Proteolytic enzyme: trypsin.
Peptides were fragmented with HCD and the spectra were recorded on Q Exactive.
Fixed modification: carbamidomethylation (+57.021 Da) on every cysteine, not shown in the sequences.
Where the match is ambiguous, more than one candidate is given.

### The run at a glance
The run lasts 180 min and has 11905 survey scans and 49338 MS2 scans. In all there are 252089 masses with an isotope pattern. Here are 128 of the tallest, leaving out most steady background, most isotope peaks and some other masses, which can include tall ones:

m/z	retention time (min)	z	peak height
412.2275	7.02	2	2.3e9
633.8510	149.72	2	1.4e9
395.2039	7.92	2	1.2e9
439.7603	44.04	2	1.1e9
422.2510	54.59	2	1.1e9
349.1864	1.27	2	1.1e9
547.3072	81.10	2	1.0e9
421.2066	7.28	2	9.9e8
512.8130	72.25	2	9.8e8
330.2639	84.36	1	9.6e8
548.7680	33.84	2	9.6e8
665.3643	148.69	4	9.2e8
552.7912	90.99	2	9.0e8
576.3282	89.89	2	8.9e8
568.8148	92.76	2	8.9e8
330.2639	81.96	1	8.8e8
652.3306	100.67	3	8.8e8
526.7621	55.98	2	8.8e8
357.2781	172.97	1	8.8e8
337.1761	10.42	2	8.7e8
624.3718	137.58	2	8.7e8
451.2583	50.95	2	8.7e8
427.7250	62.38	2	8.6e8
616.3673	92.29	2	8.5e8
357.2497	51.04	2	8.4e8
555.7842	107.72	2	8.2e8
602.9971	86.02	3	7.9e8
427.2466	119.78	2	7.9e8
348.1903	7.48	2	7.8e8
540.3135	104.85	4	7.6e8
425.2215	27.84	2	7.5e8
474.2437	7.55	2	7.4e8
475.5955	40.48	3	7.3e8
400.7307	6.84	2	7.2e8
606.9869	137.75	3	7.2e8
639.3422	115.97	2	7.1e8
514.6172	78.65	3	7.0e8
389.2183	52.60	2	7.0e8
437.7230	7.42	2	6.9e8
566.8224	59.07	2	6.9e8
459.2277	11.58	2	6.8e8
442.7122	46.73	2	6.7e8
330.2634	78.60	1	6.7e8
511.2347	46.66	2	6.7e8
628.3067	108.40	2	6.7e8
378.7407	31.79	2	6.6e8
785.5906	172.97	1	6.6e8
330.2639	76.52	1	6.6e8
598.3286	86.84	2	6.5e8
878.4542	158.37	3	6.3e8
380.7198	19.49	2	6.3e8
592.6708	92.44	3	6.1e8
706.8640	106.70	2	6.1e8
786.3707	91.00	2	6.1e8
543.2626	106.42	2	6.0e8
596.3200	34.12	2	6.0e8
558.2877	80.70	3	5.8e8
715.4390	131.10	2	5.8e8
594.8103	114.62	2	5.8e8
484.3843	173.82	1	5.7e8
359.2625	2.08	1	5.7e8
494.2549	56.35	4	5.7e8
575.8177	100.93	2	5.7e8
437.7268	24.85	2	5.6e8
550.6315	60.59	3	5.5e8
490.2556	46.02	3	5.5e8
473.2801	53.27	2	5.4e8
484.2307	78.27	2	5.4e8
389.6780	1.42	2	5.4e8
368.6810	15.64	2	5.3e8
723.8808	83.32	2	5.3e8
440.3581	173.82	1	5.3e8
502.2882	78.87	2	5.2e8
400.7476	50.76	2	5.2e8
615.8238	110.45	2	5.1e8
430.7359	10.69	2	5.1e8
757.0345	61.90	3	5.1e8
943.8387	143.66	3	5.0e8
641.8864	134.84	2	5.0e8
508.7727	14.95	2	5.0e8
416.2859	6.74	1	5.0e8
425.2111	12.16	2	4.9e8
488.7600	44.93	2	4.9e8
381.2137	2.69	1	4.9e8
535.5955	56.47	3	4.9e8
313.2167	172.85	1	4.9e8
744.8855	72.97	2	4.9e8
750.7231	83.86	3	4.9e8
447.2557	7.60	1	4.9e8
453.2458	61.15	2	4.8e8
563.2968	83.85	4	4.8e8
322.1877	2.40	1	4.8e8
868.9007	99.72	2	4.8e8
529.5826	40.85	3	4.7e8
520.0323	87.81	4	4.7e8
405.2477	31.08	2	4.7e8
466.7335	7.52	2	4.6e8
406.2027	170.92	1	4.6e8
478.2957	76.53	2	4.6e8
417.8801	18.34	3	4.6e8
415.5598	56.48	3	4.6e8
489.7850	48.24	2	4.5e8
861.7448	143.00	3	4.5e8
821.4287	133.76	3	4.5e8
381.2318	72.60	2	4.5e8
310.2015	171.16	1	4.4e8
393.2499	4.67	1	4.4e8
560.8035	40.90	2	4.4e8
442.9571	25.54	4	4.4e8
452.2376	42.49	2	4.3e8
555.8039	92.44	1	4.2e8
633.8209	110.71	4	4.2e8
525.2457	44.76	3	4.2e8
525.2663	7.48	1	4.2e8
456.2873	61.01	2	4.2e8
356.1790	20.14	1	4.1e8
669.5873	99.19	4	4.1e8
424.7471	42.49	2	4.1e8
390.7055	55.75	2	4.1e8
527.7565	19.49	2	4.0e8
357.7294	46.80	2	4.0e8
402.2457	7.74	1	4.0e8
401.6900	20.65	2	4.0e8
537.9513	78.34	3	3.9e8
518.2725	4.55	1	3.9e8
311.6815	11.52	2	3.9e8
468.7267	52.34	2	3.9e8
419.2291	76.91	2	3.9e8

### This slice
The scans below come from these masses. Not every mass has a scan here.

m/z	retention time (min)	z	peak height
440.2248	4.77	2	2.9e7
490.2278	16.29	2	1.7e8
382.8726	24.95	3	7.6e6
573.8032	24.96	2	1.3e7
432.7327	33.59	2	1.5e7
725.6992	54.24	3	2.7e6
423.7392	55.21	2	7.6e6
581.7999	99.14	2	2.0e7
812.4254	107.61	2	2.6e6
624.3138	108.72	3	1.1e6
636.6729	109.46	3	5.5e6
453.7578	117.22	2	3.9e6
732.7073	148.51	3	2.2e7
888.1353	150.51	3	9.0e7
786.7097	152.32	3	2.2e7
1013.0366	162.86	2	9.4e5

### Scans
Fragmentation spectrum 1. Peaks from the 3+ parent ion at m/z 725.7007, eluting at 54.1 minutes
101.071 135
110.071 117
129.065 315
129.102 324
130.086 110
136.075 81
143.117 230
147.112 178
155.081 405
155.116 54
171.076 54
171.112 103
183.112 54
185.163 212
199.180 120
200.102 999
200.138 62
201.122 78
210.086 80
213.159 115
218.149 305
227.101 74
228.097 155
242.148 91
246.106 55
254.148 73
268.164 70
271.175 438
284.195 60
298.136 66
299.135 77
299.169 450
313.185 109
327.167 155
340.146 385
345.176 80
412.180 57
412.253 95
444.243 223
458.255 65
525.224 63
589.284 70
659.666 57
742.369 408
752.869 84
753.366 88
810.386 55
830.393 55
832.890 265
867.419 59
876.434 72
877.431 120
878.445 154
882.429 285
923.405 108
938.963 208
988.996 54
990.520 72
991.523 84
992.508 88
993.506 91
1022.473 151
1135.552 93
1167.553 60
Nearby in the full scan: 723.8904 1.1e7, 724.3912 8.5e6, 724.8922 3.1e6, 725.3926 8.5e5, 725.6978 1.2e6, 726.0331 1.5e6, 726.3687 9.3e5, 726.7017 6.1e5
Assignment: GAAVIVCSHLGRPDPSNPEAK
Probability: 0.99
Assignments: a2 (101.071) | imm. H (110.071) | b2 (129.065) | y1-H2O (129.102) | y1-NH3 (130.086) | int. AV-CO (143.117) | y1 (147.112) | int. AV (171.112) | int. VI-CO (185.163) | b3 (200.102) | y2-H2O (200.138) | y2-NH3 (201.122) | int. VI (213.159) | y2 (218.149) | int. PE (227.101) | int. AAV (242.148) | a4 (271.175) | int. AVI (284.195) | int. PEA (298.136) | int. PSN (299.135) | b4 (299.169) | int. NPEA (412.180) | b5 (412.253) | y4 (444.243) | int. PSNPE (525.224) | y7 (742.369) | y14^2 (752.869) | y14^2+i (753.366) | y15^2 (832.890) | b9-H2O (877.431) | y16^2 (882.429) | y17^2 (938.963) | b10-H2O (990.520) | b10-H2O+i (991.523)

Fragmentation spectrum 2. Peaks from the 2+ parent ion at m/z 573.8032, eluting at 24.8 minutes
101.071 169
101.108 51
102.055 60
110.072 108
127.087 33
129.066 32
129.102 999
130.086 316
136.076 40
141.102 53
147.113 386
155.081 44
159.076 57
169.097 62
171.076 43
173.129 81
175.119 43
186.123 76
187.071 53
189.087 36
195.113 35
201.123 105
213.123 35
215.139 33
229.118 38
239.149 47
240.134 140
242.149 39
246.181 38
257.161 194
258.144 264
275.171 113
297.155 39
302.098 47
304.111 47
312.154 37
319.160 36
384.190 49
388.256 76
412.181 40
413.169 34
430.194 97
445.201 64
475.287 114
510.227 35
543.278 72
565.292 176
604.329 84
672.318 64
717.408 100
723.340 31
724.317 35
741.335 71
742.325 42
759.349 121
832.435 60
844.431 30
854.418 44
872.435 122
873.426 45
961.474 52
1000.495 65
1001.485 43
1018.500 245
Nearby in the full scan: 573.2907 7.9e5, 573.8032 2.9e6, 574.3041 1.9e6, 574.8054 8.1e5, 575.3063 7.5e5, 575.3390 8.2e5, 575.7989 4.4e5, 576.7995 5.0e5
Assignment: KGEDIESLQK
Probability: 0.99
Assignments: imm. Q (101.071) | a1 (101.108) | imm. E (102.055) | y1-H2O (129.102) | y1-NH3 (130.086) | y1 (147.113) | int. GE-CO (159.076) | b2-NH3 (169.097) | int. SL-CO (173.129) | b2 (186.123) | int. GE (187.071) | int. SL (201.123) | int. DI (229.118) | int. LQ (242.149) | y2-H2O (257.161) | y2-NH3 (258.144) | y2 (275.171) | b3-H2O (297.155) | int. GED (302.098) | y3 (388.256) | b4-H2O (412.181) | b4-NH3 (413.169) | b4 (430.194) | y4 (475.287) | b5 (543.278) | precursor-NH3^2 (565.292) | y5 (604.329) | b6 (672.318) | y6 (717.408) | b7-H2O (741.335) | b7-NH3 (742.325) | b7 (759.349) | y7 (832.435) | b8-H2O (854.418) | b8 (872.435) | y8 (961.474) | b9 (1000.495) | y9-NH3 (1001.485) | y9 (1018.500)

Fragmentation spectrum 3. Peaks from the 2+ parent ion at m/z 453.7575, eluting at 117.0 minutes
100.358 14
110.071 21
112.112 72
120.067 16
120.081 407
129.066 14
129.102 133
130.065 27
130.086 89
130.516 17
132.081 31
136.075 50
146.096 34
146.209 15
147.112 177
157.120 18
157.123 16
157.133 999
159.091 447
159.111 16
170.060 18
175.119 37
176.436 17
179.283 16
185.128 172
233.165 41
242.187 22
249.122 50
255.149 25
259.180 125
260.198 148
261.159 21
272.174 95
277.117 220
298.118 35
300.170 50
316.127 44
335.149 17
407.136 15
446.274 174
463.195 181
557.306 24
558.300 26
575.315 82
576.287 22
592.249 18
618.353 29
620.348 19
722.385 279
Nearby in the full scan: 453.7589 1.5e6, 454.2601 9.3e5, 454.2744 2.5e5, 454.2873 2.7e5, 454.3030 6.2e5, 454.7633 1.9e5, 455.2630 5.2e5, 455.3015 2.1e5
Assignment: ALFEWLK
Probability: 0.85
Assignments: imm. F (120.081) | y1-H2O (129.102) | y1-NH3 (130.086) | y1 (147.112) | a2 (157.133) | imm. W (159.091) | b2 (185.128) | int. LF-CO (233.165) | y2-H2O (242.187) | int. FE-CO (249.122) | y2 (260.198) | int. LF (261.159) | int. WL-CO (272.174) | int. FE (277.117) | int. EW-H2O (298.118) | int. WL (300.170) | int. EW (316.127) | y3 (446.274) | int. FEW (463.195) | y4-H2O (557.306) | y4 (575.315) | y5 (722.385)

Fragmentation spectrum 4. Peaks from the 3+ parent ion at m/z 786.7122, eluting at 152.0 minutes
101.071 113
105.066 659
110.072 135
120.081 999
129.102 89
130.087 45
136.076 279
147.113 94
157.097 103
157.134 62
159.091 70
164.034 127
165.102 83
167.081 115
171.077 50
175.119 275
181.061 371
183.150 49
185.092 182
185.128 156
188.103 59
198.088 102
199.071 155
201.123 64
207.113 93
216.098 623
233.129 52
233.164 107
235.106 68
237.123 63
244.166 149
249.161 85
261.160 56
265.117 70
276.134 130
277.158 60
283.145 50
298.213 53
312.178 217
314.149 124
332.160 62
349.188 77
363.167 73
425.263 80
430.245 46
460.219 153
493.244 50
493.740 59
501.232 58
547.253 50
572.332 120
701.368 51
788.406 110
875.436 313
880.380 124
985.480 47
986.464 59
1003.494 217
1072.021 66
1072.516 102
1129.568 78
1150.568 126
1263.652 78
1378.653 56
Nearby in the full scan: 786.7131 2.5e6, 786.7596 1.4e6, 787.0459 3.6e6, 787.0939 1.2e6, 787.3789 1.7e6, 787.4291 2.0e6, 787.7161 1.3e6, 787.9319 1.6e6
Assignment: SQPSFQSFADLFQSSEFIHR
Probability: 0.99
Assignments: imm. Q (101.071) | imm. H (110.072) | imm. F (120.081) | int. PS-CO (157.097) | int. PS-H2O (167.081) | y1 (175.119) | int. PS (185.092) | a2 (188.103) | b2-H2O (198.088) | b2-NH3 (199.071) | int. SF-CO (207.113) | b2 (216.098) | int. LF-CO (233.164) | int. SF (235.106) | int. LF (261.160) | int. FQ (276.134) | y2 (312.178) | int. PSF-H2O (314.149) | int. PSF (332.160) | int. SFQ (363.167) | y3 (425.263) | int. QPSF (460.219) | y8-H2O^2 (493.244) | y8-NH3^2 (493.740) | b5 (547.253) | y4 (572.332) | y5 (701.368) | y6 (788.406) | y7 (875.436) | y8-H2O (985.480) | y8-NH3 (986.464) | y8 (1003.494) | y18^2 (1072.021) | y18^2+i (1072.516) | y9 (1150.568) | y10 (1263.652)

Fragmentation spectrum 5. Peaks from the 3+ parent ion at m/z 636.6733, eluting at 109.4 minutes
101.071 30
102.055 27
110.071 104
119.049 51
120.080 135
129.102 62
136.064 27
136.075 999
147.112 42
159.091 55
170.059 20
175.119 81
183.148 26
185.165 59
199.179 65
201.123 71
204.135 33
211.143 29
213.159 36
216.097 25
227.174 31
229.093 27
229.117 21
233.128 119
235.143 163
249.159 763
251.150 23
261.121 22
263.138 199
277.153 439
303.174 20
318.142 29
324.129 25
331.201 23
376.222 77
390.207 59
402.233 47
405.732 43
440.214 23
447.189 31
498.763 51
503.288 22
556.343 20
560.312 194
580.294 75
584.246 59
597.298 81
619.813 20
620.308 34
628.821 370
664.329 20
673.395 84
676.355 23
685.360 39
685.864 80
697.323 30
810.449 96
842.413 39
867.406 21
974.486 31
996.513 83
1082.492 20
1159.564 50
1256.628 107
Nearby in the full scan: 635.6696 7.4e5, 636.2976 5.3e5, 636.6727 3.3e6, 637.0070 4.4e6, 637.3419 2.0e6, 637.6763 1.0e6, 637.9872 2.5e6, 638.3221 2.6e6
Assignment: YLVYLPYGEHIGISQR
Probability: 0.99
Assignments: imm. Q (101.071) | imm. E (102.055) | imm. H (110.071) | imm. Y (136.075) | y1 (175.119) | int. LP-CO (183.148) | int. LV-CO (185.165) | int. IS (201.123) | int. LP (211.143) | int. LV (213.159) | int. SQ (216.097) | int. PY-CO (233.128) | int. VY-CO (235.143) | a2 (249.159) | int. HI (251.150) | int. PY (261.121) | int. VY (263.138) | b2 (277.153) | y2 (303.174) | int. PYG (318.142) | int. GEH (324.129) | b3 (376.222) | y3 (390.207) | y7^2 (405.732) | y9^2 (498.763) | y4 (503.288) | y5 (560.312) | y10^2 (580.294) | int. PYGEH (584.246) | y11-H2O^2 (619.813) | y11-NH3^2 (620.308) | y11^2 (628.821) | y6 (673.395) | y12-H2O^2 (676.355) | y12^2 (685.360) | int. PYGEHI (697.323) | y7 (810.449) | y9 (996.513) | y10 (1159.564) | y11 (1256.628)

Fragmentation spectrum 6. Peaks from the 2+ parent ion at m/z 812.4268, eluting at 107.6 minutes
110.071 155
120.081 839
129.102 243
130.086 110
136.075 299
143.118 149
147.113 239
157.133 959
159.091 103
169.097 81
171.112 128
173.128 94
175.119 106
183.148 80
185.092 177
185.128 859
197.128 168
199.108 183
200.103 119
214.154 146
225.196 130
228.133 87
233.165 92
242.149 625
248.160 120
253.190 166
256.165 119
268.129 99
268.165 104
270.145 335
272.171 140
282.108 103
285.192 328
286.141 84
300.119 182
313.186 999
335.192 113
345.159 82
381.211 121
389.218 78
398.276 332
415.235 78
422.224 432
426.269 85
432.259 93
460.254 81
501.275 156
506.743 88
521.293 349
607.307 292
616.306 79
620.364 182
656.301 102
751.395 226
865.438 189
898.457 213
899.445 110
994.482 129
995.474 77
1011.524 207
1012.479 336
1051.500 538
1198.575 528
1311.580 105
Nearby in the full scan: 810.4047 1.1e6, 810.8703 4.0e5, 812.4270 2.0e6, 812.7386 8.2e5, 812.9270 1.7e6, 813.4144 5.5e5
Assignment: AIAGIFGENMVVSSTK
Probability: 0.99
Assignments: imm. F (120.081) | y1-H2O (129.102) | y1-NH3 (130.086) | int. GI-CO (143.118) | y1 (147.113) | a2 (157.133) | int. GI (171.112) | b2 (185.128) | int. IAG (242.149) | y2 (248.160) | b3 (256.165) | a4 (285.192) | b4 (313.186) | y3 (335.192) | int. NMV (345.159) | int. AGIF (389.218) | a5 (398.276) | y4 (422.224) | b5 (426.269) | y5 (521.293) | y6 (620.364) | y7 (751.395) | y8 (865.438) | y9 (994.482) | y10 (1051.500) | y11 (1198.575)

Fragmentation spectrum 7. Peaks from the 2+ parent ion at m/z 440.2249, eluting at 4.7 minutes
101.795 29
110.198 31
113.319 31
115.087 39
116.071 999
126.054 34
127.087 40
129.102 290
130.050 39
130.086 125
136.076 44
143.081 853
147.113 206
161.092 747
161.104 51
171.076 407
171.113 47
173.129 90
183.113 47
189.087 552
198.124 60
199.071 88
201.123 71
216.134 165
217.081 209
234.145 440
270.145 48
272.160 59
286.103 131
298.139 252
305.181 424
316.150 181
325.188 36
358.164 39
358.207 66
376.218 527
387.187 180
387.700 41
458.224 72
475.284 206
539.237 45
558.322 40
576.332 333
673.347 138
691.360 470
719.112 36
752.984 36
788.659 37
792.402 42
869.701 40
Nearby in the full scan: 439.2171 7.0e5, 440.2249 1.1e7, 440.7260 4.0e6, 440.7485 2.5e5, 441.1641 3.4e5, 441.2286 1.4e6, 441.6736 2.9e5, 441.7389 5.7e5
Assignment: STDTVAASK
Probability: 0.99
Assignments: int. AA-CO (115.087) | y1-H2O (129.102) | y1-NH3 (130.086) | int. AA (143.081) | y1 (147.113) | a2 (161.092) | b2-H2O (171.076) | int. VA (171.113) | int. TV-CO (173.129) | int. TV-H2O (183.113) | b2 (189.087) | int. TD-H2O (199.071) | int. TV (201.123) | y2-H2O (216.134) | int. TD (217.081) | y2 (234.145) | int. TVA (272.160) | b3-H2O (286.103) | int. DTV-H2O (298.139) | y3 (305.181) | int. DTV (316.150) | y4-H2O (358.207) | y4 (376.218) | int. DTVA (387.187) | y8-H2O^2 (387.700) | y5 (475.284) | y6-H2O (558.322) | y6 (576.332) | y7-H2O (673.347) | y7 (691.360) | y8 (792.402)

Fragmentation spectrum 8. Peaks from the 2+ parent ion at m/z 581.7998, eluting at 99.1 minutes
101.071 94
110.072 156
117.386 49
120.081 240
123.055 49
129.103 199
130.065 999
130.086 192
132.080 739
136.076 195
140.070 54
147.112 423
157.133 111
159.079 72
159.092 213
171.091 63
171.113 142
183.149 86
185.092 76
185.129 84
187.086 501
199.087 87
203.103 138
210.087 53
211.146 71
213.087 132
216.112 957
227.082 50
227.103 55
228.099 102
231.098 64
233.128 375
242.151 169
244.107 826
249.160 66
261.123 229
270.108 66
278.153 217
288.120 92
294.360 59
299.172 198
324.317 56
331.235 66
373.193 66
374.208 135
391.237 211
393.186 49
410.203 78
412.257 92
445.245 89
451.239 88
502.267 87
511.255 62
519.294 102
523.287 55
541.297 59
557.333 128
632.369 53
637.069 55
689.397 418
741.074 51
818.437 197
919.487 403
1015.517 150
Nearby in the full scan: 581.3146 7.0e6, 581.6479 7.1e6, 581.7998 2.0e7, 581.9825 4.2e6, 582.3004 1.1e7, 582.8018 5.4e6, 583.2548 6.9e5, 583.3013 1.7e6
Assignment: GWTEGLQLMK
Probability: 0.99
Assignments: imm. Q (101.071) | y1-H2O (129.103) | y1-NH3 (130.086) | y1 (147.112) | imm. W (159.092) | int. GL (171.113) | int. TE-CO (203.103) | int. TE-H2O (213.087) | a2 (216.112) | int. TE (231.098) | int. LQ (242.151) | b2 (244.107) | y2-NH3 (261.123) | int. TEG-H2O (270.108) | y2 (278.153) | int. TEG (288.120) | int. GLQ (299.172) | y3-NH3 (374.208) | y3 (391.237) | int. GLQL (412.257) | y8-H2O^2 (451.239) | y4-NH3 (502.267) | y4 (519.294) | y5 (632.369) | y6 (689.397) | y7 (818.437) | y8 (919.487)

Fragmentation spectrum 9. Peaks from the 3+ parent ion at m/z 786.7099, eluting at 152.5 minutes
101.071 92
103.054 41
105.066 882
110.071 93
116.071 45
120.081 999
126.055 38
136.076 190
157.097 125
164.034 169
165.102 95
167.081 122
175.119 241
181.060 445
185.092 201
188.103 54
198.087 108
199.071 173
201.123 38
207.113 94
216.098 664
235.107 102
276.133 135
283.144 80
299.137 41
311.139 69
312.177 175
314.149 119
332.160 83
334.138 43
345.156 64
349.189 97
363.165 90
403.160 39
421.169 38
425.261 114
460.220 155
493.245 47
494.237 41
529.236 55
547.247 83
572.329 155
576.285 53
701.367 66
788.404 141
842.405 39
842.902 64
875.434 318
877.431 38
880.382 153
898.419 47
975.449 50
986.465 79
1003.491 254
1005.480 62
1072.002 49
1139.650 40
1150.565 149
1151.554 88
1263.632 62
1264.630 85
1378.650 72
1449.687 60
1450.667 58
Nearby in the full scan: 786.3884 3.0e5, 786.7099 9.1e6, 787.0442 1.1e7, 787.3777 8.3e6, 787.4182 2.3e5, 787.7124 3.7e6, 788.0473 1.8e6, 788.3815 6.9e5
Same precursor as scan 4. Recurring here: that scan's y4, y5, y6, y7, y8, y9, y10 and y18^2.
Assignment: SQPSFQSFADLFQSSEFIHR
Probability: 0.99
Assignments: imm. Q (101.071) | imm. H (110.071) | imm. F (120.081) | int. PS-CO (157.097) | int. PS-H2O (167.081) | y1 (175.119) | int. PS (185.092) | a2 (188.103) | b2-H2O (198.087) | b2-NH3 (199.071) | int. SF-CO (207.113) | b2 (216.098) | int. SF (235.107) | int. FQ (276.133) | y2 (312.177) | int. PSF-H2O (314.149) | int. PSF (332.160) | int. FAD (334.138) | int. SFQ-H2O (345.156) | int. SFQ (363.165) | int. SFAD (421.169) | y3 (425.261) | int. QPSF (460.220) | y8-H2O^2 (493.245) | b5-H2O (529.236) | b5 (547.247) | y4 (572.329) | y5 (701.367) | y6 (788.404) | y14^2 (842.405) | y14^2+i (842.902) | y7 (875.434) | y8-NH3 (986.465) | y8 (1003.491) | y18^2 (1072.002) | y9 (1150.565) | y10 (1263.632) | y10+i (1264.630) | y11 (1378.650) | y12 (1449.687)

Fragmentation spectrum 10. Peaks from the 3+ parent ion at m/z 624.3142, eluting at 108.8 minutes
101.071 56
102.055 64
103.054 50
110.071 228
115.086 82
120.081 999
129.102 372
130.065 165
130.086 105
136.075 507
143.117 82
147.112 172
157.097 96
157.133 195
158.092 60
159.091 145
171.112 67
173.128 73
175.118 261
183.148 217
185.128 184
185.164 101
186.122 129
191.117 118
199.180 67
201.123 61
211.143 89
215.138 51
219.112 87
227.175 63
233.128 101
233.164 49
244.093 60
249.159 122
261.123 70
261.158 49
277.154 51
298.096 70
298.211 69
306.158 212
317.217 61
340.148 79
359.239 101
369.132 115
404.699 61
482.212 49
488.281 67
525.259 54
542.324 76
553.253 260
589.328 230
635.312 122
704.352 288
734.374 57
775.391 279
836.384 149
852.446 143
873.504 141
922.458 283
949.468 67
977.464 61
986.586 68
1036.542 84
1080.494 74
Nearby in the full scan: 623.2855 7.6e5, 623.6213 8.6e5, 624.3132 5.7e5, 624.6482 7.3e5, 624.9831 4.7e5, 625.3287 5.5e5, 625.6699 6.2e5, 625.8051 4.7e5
Assignment: AICHAPWIFADTEIAR
Probability: 0.99
Assignments: imm. E (102.055) | imm. H (110.071) | imm. F (120.081) | a2 (157.133) | y1-NH3 (158.092) | imm. W (159.091) | y1 (175.118) | b2 (185.128) | int. FA-CO (191.117) | int. FA (219.112) | int. IF-CO (233.164) | int. IF (261.158) | int. CH (298.096) | y3 (359.239) | int. CHA (369.132) | b4 (482.212) | y4 (488.281) | a5 (525.259) | b5 (553.253) | y5 (589.328) | y6 (704.352) | y7 (775.391) | b7 (836.384) | y8 (922.458) | b8 (949.468)

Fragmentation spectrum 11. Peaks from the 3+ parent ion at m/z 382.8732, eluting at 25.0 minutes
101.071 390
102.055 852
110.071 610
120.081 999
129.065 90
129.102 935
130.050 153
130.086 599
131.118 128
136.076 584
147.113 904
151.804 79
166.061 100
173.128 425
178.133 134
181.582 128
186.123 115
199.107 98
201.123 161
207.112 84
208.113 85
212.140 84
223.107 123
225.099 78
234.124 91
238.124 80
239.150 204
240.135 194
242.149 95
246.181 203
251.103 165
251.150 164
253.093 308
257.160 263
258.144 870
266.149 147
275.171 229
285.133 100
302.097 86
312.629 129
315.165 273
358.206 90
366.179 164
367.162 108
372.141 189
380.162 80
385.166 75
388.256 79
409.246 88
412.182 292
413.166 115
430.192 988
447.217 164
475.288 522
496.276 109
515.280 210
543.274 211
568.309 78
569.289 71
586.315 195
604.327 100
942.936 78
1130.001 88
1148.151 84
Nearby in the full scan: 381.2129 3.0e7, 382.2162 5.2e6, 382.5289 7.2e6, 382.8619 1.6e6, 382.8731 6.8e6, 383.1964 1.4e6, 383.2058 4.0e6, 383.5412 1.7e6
The same neutral mass as scan 2, in a different charge state and at about the same time. Recurring here: scan 2's b2, b4, b5, y1, y2, y3, y4 and y5.
Assignment: KGEDIESLQK
Probability: 0.99
Assignments: imm. Q (101.071) | imm. E (102.055) | y1-H2O (129.102) | y1-NH3 (130.086) | y1 (147.113) | b2 (186.123) | y2-H2O (257.160) | y2-NH3 (258.144) | y2 (275.171) | int. GED (302.097) | b3 (315.165) | y3 (388.256) | b4-H2O (412.182) | b4-NH3 (413.166) | b4 (430.192) | y4 (475.288) | a5 (515.280) | b5 (543.274) | y5-H2O (586.315) | y5 (604.327)

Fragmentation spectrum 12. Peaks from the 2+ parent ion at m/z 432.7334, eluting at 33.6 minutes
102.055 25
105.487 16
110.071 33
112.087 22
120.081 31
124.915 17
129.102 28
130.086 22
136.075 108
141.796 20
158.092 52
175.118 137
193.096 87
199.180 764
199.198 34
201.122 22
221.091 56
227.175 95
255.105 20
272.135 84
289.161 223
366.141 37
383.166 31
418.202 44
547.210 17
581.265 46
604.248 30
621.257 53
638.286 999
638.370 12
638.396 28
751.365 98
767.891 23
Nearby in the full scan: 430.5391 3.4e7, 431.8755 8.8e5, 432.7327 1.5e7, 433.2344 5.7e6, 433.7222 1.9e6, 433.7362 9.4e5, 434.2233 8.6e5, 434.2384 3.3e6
Assignment: LIGYENR
Probability: 0.99
Assignments: imm. E (102.055) | imm. R-NH3 (112.087) | imm. Y (136.075) | y1-NH3 (158.092) | y1 (175.118) | int. GY-CO (193.096) | a2 (199.180) | int. GY (221.091) | b2 (227.175) | y2-NH3 (272.135) | y2 (289.161) | y3 (418.202) | y4 (581.265) | y5-NH3 (621.257) | y5 (638.286) | y6 (751.365)

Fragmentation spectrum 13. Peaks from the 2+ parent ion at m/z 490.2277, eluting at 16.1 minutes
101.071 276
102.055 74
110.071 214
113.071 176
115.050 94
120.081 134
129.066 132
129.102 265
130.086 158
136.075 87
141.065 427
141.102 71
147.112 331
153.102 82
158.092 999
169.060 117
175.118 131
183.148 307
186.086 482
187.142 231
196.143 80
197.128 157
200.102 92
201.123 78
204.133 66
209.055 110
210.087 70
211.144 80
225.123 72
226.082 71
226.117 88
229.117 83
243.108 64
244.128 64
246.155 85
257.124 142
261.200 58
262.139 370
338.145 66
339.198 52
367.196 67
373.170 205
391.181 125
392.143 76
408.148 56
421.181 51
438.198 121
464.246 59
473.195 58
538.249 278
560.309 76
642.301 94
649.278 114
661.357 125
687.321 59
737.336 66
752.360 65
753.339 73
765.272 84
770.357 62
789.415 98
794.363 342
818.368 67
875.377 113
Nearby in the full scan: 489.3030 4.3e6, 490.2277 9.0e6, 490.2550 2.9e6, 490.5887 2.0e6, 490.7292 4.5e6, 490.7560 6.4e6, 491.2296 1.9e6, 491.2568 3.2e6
Assignment: NAGAQFEDK
Probability: 0.99
Assignments: imm. Q (101.071) | imm. E (102.055) | imm. F (120.081) | int. AG (129.066) | y1-H2O (129.102) | y1-NH3 (130.086) | y1 (147.112) | a2 (158.092) | b2-NH3 (169.060) | b2 (186.086) | int. AQ (200.102) | b3-NH3 (226.082) | b3 (243.108) | y2-H2O (244.128) | int. GAQ (257.124) | y2 (262.139) | y3-H2O (373.170) | y3 (391.181) | int. FED (392.143) | y4 (538.249) | y5-NH3 (649.278) | y7 (794.363)

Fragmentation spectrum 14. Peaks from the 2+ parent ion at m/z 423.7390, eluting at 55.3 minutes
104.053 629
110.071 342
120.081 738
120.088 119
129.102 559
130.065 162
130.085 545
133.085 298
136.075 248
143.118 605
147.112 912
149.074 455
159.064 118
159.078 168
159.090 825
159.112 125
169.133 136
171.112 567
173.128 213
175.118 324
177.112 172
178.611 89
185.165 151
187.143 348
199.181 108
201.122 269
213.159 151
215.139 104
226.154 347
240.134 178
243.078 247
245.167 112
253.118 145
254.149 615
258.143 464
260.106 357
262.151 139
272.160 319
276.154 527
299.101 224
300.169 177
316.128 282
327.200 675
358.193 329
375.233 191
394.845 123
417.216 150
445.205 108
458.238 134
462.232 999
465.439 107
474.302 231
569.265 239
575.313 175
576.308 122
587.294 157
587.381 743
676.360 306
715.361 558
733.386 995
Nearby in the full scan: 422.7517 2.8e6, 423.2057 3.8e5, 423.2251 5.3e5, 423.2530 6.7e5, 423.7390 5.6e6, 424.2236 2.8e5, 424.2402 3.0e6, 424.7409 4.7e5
Assignment: LGTIWEK
Probability: 0.99
Assignments: y1-H2O (129.102) | y1-NH3 (130.085) | a2 (143.118) | y1 (147.112) | imm. W (159.090) | b2 (171.112) | int. TI-CO (187.143) | int. TI (215.139) | b3-H2O (254.149) | y2-H2O (258.143) | b3 (272.160) | y2 (276.154) | int. IW (300.169) | int. WE (316.128) | y6-H2O^2 (358.193) | y3-NH3 (445.205) | int. GTIW (458.238) | y3 (462.232) | y4 (575.313) | y5 (676.360) | y6 (733.386)

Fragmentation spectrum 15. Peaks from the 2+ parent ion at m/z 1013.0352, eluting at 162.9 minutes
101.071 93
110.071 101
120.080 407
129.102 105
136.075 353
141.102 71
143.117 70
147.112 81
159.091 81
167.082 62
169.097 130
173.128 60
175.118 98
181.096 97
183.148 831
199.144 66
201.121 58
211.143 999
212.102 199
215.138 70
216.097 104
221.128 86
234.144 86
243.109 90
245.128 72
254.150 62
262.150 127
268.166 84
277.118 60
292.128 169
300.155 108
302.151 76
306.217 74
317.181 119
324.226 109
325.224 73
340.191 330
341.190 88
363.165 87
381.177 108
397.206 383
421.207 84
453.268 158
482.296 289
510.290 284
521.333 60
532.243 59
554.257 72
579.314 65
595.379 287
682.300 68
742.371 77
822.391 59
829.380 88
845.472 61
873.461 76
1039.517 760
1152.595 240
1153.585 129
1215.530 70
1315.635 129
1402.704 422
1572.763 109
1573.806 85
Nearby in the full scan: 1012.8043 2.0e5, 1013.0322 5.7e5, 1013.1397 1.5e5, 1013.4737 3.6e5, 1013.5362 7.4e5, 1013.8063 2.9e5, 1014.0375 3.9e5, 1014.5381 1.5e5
Assignment: LPLEGISYLPLFQYESR
Probability: 0.99
Assignments: imm. Q (101.071) | imm. F (120.080) | imm. Y (136.075) | int. IS-CO (173.128) | y1 (175.118) | a2 (183.148) | int. IS (201.121) | b2 (211.143) | y2 (262.150) | int. QY (292.128) | int. LEG (300.155) | b3-H2O (306.217) | b3 (324.226) | int. PLEG (397.206) | int. GISY (421.207) | b4 (453.268) | a5 (482.296) | b5 (510.290) | y4 (554.257) | y6 (829.380) | a8 (845.472) | b8 (873.461) | y8 (1039.517) | y9 (1152.595) | y11 (1402.704)

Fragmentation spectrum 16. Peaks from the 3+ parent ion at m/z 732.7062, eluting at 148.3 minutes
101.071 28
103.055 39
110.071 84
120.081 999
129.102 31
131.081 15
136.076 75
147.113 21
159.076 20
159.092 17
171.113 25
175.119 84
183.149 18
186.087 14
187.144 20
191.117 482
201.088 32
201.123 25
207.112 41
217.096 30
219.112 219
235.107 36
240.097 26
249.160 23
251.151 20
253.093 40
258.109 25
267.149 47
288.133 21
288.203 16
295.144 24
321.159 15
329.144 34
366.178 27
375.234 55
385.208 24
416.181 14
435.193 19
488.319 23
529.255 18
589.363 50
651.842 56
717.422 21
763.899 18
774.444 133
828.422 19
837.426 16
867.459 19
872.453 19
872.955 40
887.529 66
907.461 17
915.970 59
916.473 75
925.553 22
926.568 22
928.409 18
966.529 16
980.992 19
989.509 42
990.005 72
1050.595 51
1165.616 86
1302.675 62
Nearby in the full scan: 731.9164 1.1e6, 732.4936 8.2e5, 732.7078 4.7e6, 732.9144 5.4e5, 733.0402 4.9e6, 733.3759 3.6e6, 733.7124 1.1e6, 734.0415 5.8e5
Assignment: none found

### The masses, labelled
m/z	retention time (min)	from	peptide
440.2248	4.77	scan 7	STDTVAASK
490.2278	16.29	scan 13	NAGAQFEDK
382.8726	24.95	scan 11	KGEDIESLQK
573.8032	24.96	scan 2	KGEDIESLQK
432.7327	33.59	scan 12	LIGYENR
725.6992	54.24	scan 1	GAAVIVCSHLGRPDPSNPEAK
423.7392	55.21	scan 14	LGTIWEK
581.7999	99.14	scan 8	GWTEGLQLMK
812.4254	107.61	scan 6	AIAGIFGENMVVSSTK
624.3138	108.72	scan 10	AICHAPWIFADTEIAR
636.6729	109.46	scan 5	YLVYLPYGEHIGISQR
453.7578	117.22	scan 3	ALFEWLK
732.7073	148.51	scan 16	unknown
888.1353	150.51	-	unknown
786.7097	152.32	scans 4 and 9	SQPSFQSFADLFQSSEFIHR
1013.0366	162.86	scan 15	LPLEGISYLPLFQYESR